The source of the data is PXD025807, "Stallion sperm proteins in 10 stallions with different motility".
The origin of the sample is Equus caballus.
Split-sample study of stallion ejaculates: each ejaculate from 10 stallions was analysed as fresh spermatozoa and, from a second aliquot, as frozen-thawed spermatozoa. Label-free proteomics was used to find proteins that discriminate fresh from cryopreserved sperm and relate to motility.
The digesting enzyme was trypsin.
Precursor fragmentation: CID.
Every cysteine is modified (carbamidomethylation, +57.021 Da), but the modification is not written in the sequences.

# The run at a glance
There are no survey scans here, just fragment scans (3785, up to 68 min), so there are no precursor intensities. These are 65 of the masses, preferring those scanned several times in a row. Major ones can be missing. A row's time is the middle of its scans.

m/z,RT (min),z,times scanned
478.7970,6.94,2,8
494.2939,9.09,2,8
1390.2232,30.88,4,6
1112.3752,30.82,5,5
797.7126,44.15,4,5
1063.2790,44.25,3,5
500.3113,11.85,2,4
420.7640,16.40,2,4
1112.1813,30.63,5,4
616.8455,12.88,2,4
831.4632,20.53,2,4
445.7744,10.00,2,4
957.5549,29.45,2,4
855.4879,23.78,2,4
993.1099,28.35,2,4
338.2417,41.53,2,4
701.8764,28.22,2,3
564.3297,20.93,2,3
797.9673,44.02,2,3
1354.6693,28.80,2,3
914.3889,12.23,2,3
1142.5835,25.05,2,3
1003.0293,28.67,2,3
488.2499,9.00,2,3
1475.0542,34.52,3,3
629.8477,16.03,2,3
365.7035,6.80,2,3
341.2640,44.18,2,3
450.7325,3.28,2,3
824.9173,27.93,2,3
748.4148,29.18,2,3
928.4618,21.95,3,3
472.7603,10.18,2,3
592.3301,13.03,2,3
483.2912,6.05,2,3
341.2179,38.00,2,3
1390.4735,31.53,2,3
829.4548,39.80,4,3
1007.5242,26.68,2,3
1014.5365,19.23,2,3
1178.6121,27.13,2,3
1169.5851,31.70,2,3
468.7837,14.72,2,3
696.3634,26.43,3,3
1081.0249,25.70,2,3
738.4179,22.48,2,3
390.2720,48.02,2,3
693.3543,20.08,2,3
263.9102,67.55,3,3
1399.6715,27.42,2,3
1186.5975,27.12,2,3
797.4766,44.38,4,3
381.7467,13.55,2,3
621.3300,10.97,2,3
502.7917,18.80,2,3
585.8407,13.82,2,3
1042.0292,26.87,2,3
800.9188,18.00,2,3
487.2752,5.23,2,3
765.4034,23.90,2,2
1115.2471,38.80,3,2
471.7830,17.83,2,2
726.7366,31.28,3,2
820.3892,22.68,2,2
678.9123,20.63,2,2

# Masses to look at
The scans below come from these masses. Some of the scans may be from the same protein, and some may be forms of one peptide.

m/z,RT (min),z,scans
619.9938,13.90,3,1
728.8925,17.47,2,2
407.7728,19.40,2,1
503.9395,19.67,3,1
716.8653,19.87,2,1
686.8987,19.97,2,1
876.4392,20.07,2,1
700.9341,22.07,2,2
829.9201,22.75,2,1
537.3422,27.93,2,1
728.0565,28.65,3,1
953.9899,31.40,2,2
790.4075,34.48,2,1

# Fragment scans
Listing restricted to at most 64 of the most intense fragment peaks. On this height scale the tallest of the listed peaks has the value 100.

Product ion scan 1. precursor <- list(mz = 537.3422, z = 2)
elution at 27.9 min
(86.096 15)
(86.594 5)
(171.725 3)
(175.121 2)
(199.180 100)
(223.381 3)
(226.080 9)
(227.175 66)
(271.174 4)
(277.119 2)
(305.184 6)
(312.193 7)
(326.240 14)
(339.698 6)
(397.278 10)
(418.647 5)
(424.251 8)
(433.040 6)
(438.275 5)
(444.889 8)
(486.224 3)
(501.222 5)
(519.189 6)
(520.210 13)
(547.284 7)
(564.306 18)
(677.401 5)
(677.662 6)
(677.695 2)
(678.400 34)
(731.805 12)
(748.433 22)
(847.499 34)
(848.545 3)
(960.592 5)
Marked peaks:
m/z 199.180: a2
m/z 227.175: b2
m/z 847.499: y7
m/z 748.433: y6
m/z 564.306: y4
m/z 86.096: imm(L/I)
m/z 326.240: b3
m/z 397.278: b4
m/z 424.251: y7 2+
m/z 547.284: y4-NH3
m/z 677.401: y5
m/z 960.592: y8
m/z 271.174: y2-NH3
m/z 175.121: y1
m/z 277.119: FE internal
Assignment: IIVALFEIR [90%]
From: Spermatogenic leucine zipper 1 (SPZ1, F6QCF7)

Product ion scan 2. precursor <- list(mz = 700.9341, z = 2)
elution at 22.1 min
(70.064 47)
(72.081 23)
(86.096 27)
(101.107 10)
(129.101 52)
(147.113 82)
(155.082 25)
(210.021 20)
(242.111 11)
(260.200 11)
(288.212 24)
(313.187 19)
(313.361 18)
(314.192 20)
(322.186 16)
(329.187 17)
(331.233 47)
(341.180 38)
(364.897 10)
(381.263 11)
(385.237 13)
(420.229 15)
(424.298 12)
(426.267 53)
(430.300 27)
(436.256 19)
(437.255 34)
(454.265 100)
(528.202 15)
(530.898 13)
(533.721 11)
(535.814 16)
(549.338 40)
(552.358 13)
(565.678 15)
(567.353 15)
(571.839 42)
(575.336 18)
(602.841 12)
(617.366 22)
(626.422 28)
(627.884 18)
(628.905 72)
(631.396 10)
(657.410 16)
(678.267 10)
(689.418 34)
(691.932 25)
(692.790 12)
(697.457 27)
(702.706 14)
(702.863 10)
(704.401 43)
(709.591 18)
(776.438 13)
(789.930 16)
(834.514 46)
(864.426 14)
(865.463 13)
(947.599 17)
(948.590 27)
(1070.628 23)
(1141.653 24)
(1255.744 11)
Marked peaks:
m/z 454.265: b5
m/z 147.113: y1
m/z 628.905: y12 2+
m/z 426.267: a5
m/z 129.101: y1-H2O
m/z 70.064: imm(P)
m/z 331.233: y3
m/z 834.514: y8
m/z 704.401: b7
m/z 549.338: b6-H2O
m/z 341.180: b4
m/z 626.422: y6
m/z 697.457: y7
m/z 86.096: imm(L/I)
m/z 430.300: y4
m/z 155.082: GP internal
m/z 691.932: prec-H2O 2+
m/z 1141.653: b12
m/z 1070.628: b11
m/z 72.081: imm(V)
m/z 313.187: a4
m/z 436.256: b5-H2O
m/z 627.884: b13 2+
m/z 947.599: y9
m/z 322.186: LHA internal
m/z 535.814: b11 2+
m/z 657.410: y13 2+
m/z 567.353: b6
m/z 260.200: y2
m/z 242.111: b3
m/z 101.107: imm(K)
Assignment: SGPVLLHAPVVALK [99%]
From: L-amino-acid oxidase (IL4I1, A0A5F5PJ15)

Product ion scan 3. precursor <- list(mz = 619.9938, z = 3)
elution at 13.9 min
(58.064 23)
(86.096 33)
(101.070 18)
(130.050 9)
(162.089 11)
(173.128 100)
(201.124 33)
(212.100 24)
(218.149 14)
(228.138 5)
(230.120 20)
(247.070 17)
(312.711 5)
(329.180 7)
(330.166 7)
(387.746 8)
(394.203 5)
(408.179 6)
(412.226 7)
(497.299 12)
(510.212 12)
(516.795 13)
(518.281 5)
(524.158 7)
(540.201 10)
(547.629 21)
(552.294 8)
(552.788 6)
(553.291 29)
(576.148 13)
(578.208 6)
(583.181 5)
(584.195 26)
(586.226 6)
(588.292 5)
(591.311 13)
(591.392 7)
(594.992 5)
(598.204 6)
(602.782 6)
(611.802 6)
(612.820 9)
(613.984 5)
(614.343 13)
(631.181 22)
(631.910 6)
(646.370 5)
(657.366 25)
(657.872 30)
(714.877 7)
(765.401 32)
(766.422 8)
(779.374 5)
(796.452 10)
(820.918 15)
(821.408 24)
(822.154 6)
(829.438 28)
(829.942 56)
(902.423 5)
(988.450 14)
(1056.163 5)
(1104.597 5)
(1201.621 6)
Marked peaks:
m/z 173.128: a2
m/z 201.124: b2
m/z 86.096: imm(L/I)
m/z 765.401: y13 2+
m/z 657.872: y11 2+ iso1
m/z 553.291: y14 3+
m/z 829.438: y14 2+
m/z 657.366: y11 2+
m/z 101.070: imm(Q)
m/z 820.918: y14-NH3 2+
m/z 387.746: y6 2+
m/z 552.294: y9 2+
m/z 329.180: b3
m/z 714.877: y12 2+
m/z 412.226: b4-H2O
m/z 518.281: y4
m/z 613.984: prec-H2O 3+
m/z 646.370: y5
Assignment: SLQTDPIAEEKKEEIK [90%]
From: Fibrous sheath CABYR binding protein (A0A9L0TGR2)

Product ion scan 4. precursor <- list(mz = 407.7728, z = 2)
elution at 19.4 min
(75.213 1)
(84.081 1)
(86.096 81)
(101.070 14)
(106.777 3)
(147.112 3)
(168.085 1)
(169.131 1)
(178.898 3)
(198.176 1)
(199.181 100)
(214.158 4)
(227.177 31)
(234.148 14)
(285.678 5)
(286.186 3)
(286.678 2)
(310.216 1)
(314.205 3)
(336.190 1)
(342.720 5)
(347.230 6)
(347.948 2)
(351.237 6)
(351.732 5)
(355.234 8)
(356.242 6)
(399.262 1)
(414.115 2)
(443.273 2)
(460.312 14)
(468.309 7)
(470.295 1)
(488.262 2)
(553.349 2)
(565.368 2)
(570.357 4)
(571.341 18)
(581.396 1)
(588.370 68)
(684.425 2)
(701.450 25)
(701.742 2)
Marked peaks:
m/z 199.181: a2
m/z 86.096: imm(L/I)
m/z 588.370: y5
m/z 227.177: b2
m/z 701.450: y6
m/z 571.341: y5-NH3
m/z 234.148: y2
m/z 460.312: y4
m/z 101.070: imm(Q)
m/z 355.234: b3
m/z 468.309: b4
m/z 347.230: y3
m/z 351.237: y6 2+
m/z 342.720: y6-NH3 2+
m/z 570.357: y5-H2O
m/z 147.112: y1
m/z 314.205: ILS internal
m/z 684.425: y6-NH3
m/z 399.262: prec-NH3 2+
m/z 84.081: imm(K-NH3)
m/z 581.396: b5
Assignment: LLQILSK [99%]
From: Zona pellucida binding protein (ZPBP, A0A3Q2GWC0)

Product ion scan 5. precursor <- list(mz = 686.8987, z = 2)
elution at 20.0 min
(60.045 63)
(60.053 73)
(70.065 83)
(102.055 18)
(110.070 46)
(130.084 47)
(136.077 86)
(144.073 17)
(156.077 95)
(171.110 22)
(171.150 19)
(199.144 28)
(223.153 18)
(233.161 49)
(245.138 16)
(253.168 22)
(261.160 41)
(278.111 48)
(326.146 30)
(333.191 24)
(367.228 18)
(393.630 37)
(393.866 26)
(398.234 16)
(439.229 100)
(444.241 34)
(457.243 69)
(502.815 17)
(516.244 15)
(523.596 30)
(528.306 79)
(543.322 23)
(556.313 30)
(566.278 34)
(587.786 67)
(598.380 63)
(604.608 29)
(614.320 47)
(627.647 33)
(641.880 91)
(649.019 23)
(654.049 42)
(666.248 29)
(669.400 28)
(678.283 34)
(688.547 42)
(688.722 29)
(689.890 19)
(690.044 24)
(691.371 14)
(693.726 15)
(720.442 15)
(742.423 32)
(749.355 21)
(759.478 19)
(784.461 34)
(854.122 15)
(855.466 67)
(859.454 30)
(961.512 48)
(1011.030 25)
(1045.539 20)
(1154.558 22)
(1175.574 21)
Marked peaks:
m/z 70.065: imm(P)
m/z 60.045: imm(S)
m/z 233.161: a2
m/z 614.320: y5
m/z 261.160: b2
m/z 742.423: y6
m/z 759.478: b7
m/z 102.055: imm(E)
Assignment: FILSGIKPVENR [65%]
From: Sperm microtubule inner protein 7 (SPMIP7, F6SB30), if the peptide is right

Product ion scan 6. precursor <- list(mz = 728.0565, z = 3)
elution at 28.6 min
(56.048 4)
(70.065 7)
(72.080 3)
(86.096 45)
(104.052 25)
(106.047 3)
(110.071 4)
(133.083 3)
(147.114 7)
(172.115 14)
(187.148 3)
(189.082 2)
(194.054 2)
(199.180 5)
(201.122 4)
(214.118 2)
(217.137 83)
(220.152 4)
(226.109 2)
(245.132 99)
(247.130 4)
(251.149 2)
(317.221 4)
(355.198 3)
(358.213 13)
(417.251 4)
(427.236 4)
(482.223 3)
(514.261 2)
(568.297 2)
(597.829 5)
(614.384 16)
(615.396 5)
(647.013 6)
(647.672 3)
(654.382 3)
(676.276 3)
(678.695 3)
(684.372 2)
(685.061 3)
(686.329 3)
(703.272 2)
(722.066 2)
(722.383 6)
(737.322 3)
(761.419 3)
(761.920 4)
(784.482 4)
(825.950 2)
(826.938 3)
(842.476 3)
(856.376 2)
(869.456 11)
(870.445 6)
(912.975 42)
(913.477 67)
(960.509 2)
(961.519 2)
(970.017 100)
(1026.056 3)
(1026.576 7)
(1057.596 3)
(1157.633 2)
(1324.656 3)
Marked peaks:
m/z 245.132: b2
m/z 217.137: a2
m/z 913.477: y17 2+ iso1
m/z 86.096: imm(L/I)
m/z 912.975: y17 2+
m/z 104.052: imm(M)
m/z 614.384: y6
m/z 358.213: b3
m/z 869.456: y16 2+
m/z 70.065: imm(P)
m/z 147.114: y1
m/z 722.383: prec-NH3 3+
m/z 597.829: y11 2+
m/z 761.920: y14 2+ iso1
m/z 110.071: imm(H)
m/z 201.122: IS internal
m/z 427.236: b4-H2O
m/z 317.221: y3
m/z 784.482: y8
m/z 1026.056: y19 2+
m/z 72.080: imm(V)
m/z 654.382: y12 2+
m/z 355.198: AVPS internal
m/z 761.419: y14 2+
m/z 1057.596: y10
m/z 960.509: y18-H2O 2+
m/z 251.149: LH internal
m/z 684.372: y19 3+
m/z 825.950: y15 2+
m/z 514.261: b5-H2O
m/z 722.066: prec-H2O 3+
Assignment: MLISSEDVLHSWAVPSLGLK [99%]
From: Cytochrome c oxidase subunit 2 (MT-CO2, P48660)

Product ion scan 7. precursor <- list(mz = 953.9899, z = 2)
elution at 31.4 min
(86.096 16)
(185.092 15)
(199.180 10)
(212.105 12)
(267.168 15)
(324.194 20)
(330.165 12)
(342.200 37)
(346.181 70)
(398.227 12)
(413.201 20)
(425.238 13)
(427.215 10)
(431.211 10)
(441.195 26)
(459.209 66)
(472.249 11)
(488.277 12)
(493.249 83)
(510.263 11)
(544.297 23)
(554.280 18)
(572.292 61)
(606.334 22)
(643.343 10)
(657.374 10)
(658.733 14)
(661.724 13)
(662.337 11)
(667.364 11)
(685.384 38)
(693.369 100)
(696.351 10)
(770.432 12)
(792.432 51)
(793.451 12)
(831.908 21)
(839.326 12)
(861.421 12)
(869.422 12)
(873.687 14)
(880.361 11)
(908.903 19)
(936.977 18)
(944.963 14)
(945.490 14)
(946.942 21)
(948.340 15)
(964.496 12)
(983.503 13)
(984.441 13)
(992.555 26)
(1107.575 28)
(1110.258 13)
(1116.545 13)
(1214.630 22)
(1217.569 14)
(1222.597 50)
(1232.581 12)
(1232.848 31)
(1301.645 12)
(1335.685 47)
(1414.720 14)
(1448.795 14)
Marked peaks:
m/z 693.369: y6
m/z 493.249: y4
m/z 346.181: y3
m/z 459.209: b4
m/z 572.292: b5
m/z 792.432: y7
m/z 1222.597: y11
m/z 1335.685: y12
m/z 685.384: b6
m/z 342.200: DLL internal
m/z 1107.575: y10
m/z 992.555: y9
m/z 441.195: b4-H2O
m/z 544.297: a5
m/z 1214.630: b11
m/z 606.334: y5
m/z 554.280: b5-H2O
m/z 86.096: imm(L/I)
m/z 1414.720: b13
m/z 945.490: prec-NH3 2+
m/z 1448.795: y13
m/z 984.441: b9-H2O
m/z 1301.645: b12
m/z 330.165: TDL internal
m/z 667.364: b6-H2O
m/z 431.211: a4
Assignment: ETDLLLDDSLVSLFGNR [99%]
From: Peroxiredoxin-5 (A0A9L0TGT9)

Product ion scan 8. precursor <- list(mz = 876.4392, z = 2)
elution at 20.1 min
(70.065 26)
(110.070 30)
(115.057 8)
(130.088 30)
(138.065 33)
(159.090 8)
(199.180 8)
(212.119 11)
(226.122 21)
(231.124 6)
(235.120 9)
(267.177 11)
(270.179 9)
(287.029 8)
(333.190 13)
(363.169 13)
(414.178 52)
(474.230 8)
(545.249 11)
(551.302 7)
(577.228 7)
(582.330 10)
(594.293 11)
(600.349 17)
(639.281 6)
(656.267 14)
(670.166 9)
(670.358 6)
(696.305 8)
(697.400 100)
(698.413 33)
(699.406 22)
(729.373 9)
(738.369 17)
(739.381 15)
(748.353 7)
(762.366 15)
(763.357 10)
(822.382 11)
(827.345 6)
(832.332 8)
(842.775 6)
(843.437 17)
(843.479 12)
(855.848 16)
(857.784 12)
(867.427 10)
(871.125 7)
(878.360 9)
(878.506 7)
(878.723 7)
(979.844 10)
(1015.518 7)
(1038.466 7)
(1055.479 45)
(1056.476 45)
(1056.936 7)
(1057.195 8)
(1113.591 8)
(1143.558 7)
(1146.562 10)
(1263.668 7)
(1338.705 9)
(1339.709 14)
Marked peaks:
m/z 697.400: y6
m/z 414.178: b3
m/z 1056.476: b9 iso1
m/z 1055.479: b9
m/z 110.070: imm(H)
m/z 130.088: y1-NH3
m/z 70.065: imm(P)
m/z 600.349: y5
m/z 1339.709: y12 iso1
m/z 333.190: y2
m/z 822.382: b7-NH3
m/z 867.427: prec-H2O 2+
m/z 235.120: HP internal
m/z 1338.705: y12
m/z 729.373: y13-H2O 2+
m/z 159.090: imm(W)
m/z 1113.591: y10
m/z 1038.466: b9-NH3
m/z 639.281: b5
Assignment: FEHPQVTTDPPGLWK [90%]
From: Transmembrane protein 89 (A0A9L0SYS4)

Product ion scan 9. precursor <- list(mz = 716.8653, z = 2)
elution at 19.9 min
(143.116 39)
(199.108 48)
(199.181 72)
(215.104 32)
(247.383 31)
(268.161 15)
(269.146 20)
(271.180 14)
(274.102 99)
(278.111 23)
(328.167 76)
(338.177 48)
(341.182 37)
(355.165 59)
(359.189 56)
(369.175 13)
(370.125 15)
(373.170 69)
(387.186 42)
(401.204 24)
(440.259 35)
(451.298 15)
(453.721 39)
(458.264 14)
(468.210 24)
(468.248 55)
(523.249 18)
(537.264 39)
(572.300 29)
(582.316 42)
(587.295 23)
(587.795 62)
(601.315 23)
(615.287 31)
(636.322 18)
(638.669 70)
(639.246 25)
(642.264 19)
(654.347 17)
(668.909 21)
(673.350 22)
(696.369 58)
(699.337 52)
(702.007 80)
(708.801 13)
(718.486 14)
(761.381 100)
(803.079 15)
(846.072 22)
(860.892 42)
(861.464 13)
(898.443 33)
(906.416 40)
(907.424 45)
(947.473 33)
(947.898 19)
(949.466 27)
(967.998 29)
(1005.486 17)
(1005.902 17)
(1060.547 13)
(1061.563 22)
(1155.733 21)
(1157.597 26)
Marked peaks:
m/z 761.381: y6
m/z 274.102: DGT internal
m/z 373.170: b4
m/z 355.165: b4-H2O
m/z 359.189: GTIS internal
m/z 468.248: b5-H2O
m/z 387.186: DGTI internal
m/z 898.443: b9
m/z 947.473: y8
m/z 215.104: b2
m/z 572.300: y10-H2O 2+
m/z 601.315: y11-NH3 2+
m/z 654.347: b7-H2O
m/z 1060.547: y9
Assignment: VDGTISVPETWTK [90%]
From: Tektin (TEKT5, F6V3B0)

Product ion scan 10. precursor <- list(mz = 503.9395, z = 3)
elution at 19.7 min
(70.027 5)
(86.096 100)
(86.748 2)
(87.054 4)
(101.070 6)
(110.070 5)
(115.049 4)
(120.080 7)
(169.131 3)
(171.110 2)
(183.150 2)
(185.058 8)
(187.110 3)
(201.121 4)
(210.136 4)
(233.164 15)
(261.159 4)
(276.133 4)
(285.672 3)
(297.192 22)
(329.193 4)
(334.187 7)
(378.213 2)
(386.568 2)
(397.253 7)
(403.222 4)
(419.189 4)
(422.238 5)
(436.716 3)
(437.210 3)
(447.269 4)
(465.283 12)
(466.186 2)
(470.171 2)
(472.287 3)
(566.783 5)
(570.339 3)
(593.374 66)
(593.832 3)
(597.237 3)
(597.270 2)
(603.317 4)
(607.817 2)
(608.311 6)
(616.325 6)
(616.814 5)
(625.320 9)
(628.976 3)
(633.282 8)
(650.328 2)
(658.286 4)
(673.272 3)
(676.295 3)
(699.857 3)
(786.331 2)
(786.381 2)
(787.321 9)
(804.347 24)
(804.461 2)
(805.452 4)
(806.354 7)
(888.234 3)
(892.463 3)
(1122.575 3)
Marked peaks:
m/z 86.096: imm(L/I)
m/z 593.374: y5
m/z 804.347: b7
m/z 297.192: y5 2+
m/z 233.164: a2
m/z 625.320: y11 2+
m/z 787.321: b7-NH3
m/z 633.282: b5
m/z 334.187: PVH internal
m/z 397.253: y3
m/z 120.080: imm(F)
m/z 616.325: y11-H2O 2+
m/z 101.070: imm(Q)
m/z 110.070: imm(H)
m/z 261.159: b2
m/z 87.054: imm(N)
m/z 447.269: IPVH internal
m/z 276.133: FQ internal
m/z 171.110: GI internal
m/z 786.331: b7-H2O
Assignment: LFQEDNGIPVHLK [90%]
From: Cytochrome c oxidase subunit 7A2, mitochondrial (COX7A2, A0A9L0RJM5)

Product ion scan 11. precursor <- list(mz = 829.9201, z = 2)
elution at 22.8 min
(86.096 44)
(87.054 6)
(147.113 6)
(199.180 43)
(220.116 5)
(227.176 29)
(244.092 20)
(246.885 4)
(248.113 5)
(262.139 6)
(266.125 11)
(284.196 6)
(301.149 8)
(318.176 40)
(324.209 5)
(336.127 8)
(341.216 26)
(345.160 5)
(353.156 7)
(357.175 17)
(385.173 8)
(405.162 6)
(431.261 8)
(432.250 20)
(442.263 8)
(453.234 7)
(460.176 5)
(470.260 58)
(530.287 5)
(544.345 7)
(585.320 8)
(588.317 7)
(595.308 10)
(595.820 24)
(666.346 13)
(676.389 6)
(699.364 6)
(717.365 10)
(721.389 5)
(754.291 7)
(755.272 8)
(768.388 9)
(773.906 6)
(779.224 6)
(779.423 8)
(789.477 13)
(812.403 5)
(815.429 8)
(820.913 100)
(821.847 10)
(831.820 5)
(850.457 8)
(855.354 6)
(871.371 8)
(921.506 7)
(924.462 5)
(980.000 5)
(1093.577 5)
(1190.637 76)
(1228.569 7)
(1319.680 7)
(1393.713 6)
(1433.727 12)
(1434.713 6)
Marked peaks:
m/z 820.913: prec-H2O 2+
m/z 86.096: imm(L/I)
m/z 318.176: y3
m/z 266.125: b2
m/z 755.272: b7-NH3
m/z 871.371: b8
m/z 336.127: b3-NH3
m/z 431.261: y4
m/z 301.149: y3-NH3
m/z 353.156: b3
m/z 754.291: b7-H2O
m/z 544.345: y5
m/z 1228.569: b11
m/z 87.054: imm(N)
m/z 147.113: y1
m/z 1393.713: y13
m/z 284.196: LIG internal
m/z 345.160: NMV internal
m/z 248.113: b2-H2O
Assignment: QHSSSNMVIMLIGNK [99%]
From: RAB2B, member RAS oncogene family (RAB2B, F7AWD2)

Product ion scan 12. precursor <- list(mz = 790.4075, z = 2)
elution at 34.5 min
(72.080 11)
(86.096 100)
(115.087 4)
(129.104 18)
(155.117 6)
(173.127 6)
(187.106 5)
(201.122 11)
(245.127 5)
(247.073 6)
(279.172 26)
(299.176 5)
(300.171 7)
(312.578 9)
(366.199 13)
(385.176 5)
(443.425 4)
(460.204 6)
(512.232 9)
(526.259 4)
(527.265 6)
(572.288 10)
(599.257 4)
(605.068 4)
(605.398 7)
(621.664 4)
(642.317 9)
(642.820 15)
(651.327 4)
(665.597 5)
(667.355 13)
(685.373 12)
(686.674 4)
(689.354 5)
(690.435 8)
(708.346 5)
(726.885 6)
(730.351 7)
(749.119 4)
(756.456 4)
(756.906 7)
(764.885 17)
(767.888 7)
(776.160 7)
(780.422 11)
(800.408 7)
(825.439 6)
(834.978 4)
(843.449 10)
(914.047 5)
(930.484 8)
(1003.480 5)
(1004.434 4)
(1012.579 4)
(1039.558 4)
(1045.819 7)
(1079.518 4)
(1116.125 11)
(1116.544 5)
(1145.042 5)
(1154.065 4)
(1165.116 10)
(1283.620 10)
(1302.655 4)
Against scan 7, the neutral mass is about 327.16 Da lighter. Recurring here: that scan's b5 and b6. Moved by the same mass: that scan's y5 to 279.172 (y2 here), y6 to 366.199 (y3 here), y10 to 780.422 (y7 here).
Marked peaks:
m/z 86.096: imm(L/I)
m/z 279.172: y2
m/z 366.199: y3
m/z 667.355: b6-H2O
m/z 685.373: b6
m/z 72.080: imm(V)
m/z 780.422: y7
m/z 572.288: b5
m/z 1283.620: b12-H2O
m/z 800.408: b7
Assignment: ETDLLLDDSLVSLF [65%]
From: Peroxiredoxin-5 (A0A9L0TGT9), if the peptide is right

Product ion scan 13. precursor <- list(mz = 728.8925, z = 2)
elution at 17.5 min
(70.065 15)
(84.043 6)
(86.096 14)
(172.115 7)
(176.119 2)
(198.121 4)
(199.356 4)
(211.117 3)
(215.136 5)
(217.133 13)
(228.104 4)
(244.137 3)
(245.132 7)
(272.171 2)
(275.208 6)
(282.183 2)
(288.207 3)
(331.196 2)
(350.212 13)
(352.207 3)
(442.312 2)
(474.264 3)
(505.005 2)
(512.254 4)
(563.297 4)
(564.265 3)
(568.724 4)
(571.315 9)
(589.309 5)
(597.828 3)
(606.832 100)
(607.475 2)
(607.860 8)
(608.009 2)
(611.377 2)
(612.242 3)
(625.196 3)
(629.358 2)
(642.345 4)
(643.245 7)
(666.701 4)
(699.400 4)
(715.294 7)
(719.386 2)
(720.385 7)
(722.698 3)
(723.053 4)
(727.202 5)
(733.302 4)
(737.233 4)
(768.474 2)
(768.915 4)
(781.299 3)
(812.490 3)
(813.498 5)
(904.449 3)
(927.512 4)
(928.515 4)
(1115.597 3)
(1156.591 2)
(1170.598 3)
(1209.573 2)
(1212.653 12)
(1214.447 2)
Marked peaks:
m/z 606.832: y11 2+
m/z 70.065: imm(P)
m/z 86.096: imm(L/I)
m/z 350.212: y6 2+
m/z 217.133: a2
m/z 1212.653: y11
m/z 571.315: y5
m/z 720.385: prec-NH3 2+
m/z 245.132: b2
m/z 84.043: imm(E-H2O)
m/z 699.400: y6
m/z 928.515: y8 iso1
m/z 642.345: PTSDLK internal
m/z 927.512: y8
m/z 512.254: b5-H2O
m/z 1115.597: y10
m/z 288.207: y2
m/z 597.828: y11-H2O 2+
m/z 474.264: y4
m/z 812.490: y7
Assignment: MIPTSDLKPGELR [99%]
From: Cytochrome c oxidase subunit 2 (MT-CO2, P48660)

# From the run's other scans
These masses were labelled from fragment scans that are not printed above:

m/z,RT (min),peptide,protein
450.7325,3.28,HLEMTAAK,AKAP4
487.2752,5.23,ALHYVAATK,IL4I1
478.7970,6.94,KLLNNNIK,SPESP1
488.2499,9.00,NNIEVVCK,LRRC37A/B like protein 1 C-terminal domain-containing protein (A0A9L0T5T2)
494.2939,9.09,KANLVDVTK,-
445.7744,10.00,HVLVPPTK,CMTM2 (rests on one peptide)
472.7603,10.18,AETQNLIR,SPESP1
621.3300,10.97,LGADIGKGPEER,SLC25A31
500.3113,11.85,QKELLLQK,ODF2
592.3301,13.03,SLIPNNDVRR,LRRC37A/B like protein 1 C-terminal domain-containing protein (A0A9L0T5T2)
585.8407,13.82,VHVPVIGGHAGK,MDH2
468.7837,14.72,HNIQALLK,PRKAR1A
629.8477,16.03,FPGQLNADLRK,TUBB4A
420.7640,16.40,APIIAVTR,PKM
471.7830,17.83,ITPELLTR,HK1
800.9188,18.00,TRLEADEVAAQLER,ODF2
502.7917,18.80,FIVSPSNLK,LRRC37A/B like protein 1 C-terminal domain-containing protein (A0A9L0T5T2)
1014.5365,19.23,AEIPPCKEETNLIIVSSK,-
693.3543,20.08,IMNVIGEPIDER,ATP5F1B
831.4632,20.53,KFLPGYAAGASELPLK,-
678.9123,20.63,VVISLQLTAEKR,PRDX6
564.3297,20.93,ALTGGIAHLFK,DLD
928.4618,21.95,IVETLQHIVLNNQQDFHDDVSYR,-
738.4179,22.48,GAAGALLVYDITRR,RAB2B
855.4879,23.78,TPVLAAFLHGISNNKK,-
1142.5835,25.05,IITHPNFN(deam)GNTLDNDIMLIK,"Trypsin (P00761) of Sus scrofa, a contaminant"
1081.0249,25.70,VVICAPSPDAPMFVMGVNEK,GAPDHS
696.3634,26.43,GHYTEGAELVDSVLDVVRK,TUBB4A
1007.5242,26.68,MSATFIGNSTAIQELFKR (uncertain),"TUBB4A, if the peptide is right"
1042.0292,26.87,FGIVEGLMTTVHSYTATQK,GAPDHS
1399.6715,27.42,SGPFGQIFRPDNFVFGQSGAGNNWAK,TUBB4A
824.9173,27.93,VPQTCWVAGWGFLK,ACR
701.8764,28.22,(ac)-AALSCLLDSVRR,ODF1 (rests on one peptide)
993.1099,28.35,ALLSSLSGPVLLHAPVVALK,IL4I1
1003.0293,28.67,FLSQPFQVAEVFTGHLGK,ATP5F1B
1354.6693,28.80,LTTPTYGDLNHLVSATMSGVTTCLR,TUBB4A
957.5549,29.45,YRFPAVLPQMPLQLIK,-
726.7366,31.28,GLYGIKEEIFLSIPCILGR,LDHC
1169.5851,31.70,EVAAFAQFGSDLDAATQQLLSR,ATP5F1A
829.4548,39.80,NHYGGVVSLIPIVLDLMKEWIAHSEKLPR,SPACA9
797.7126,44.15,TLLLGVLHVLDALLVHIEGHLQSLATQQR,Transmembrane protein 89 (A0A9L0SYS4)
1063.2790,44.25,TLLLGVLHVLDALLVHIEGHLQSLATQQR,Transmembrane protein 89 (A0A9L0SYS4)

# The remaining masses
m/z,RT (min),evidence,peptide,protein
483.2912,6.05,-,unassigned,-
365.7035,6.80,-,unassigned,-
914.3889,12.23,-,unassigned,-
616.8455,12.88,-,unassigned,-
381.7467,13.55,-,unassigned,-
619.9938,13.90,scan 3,SLQTDPIAEEKKEEIK,Fibrous sheath CABYR binding protein (A0A9L0TGR2)
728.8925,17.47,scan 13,MIPTSDLKPGELR,MT-CO2
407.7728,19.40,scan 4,LLQILSK,ZPBP
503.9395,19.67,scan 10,LFQEDNGIPVHLK,COX7A2
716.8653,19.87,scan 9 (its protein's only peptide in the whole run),VDGTISVPETWTK,TEKT5 (rests on one peptide)
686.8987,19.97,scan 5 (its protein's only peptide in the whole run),FILSGIKPVENR (uncertain),"SPMIP7, if the peptide is right (rests on one peptide)"
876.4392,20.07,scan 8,FEHPQVTTDPPGLWK,Transmembrane protein 89 (A0A9L0SYS4)
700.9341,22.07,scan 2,SGPVLLHAPVVALK,IL4I1
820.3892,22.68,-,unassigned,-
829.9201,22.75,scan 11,QHSSSNMVIMLIGNK,RAB2B
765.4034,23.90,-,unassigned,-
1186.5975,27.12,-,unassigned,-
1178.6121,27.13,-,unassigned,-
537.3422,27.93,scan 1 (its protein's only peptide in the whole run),IIVALFEIR,SPZ1 (rests on one peptide)
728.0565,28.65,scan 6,MLISSEDVLHSWAVPSLGLK,MT-CO2
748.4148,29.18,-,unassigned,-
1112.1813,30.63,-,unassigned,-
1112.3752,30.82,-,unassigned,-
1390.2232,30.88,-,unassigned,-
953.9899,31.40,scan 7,ETDLLLDDSLVSLFGNR,Peroxiredoxin-5 (A0A9L0TGT9)
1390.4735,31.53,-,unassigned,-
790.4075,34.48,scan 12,ETDLLLDDSLVSLF (uncertain),"Peroxiredoxin-5 (A0A9L0TGT9), if the peptide is right"
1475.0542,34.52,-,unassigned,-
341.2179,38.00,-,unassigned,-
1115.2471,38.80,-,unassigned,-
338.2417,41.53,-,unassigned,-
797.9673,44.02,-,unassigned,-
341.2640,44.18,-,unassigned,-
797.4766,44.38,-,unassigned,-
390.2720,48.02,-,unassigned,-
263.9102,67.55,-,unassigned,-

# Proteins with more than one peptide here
- Scans 6 and 13: 2 peptides of Cytochrome c oxidase subunit 2 (MT-CO2, P48660). These scans cover residues 122-134 and 152-171 of its 227 residues.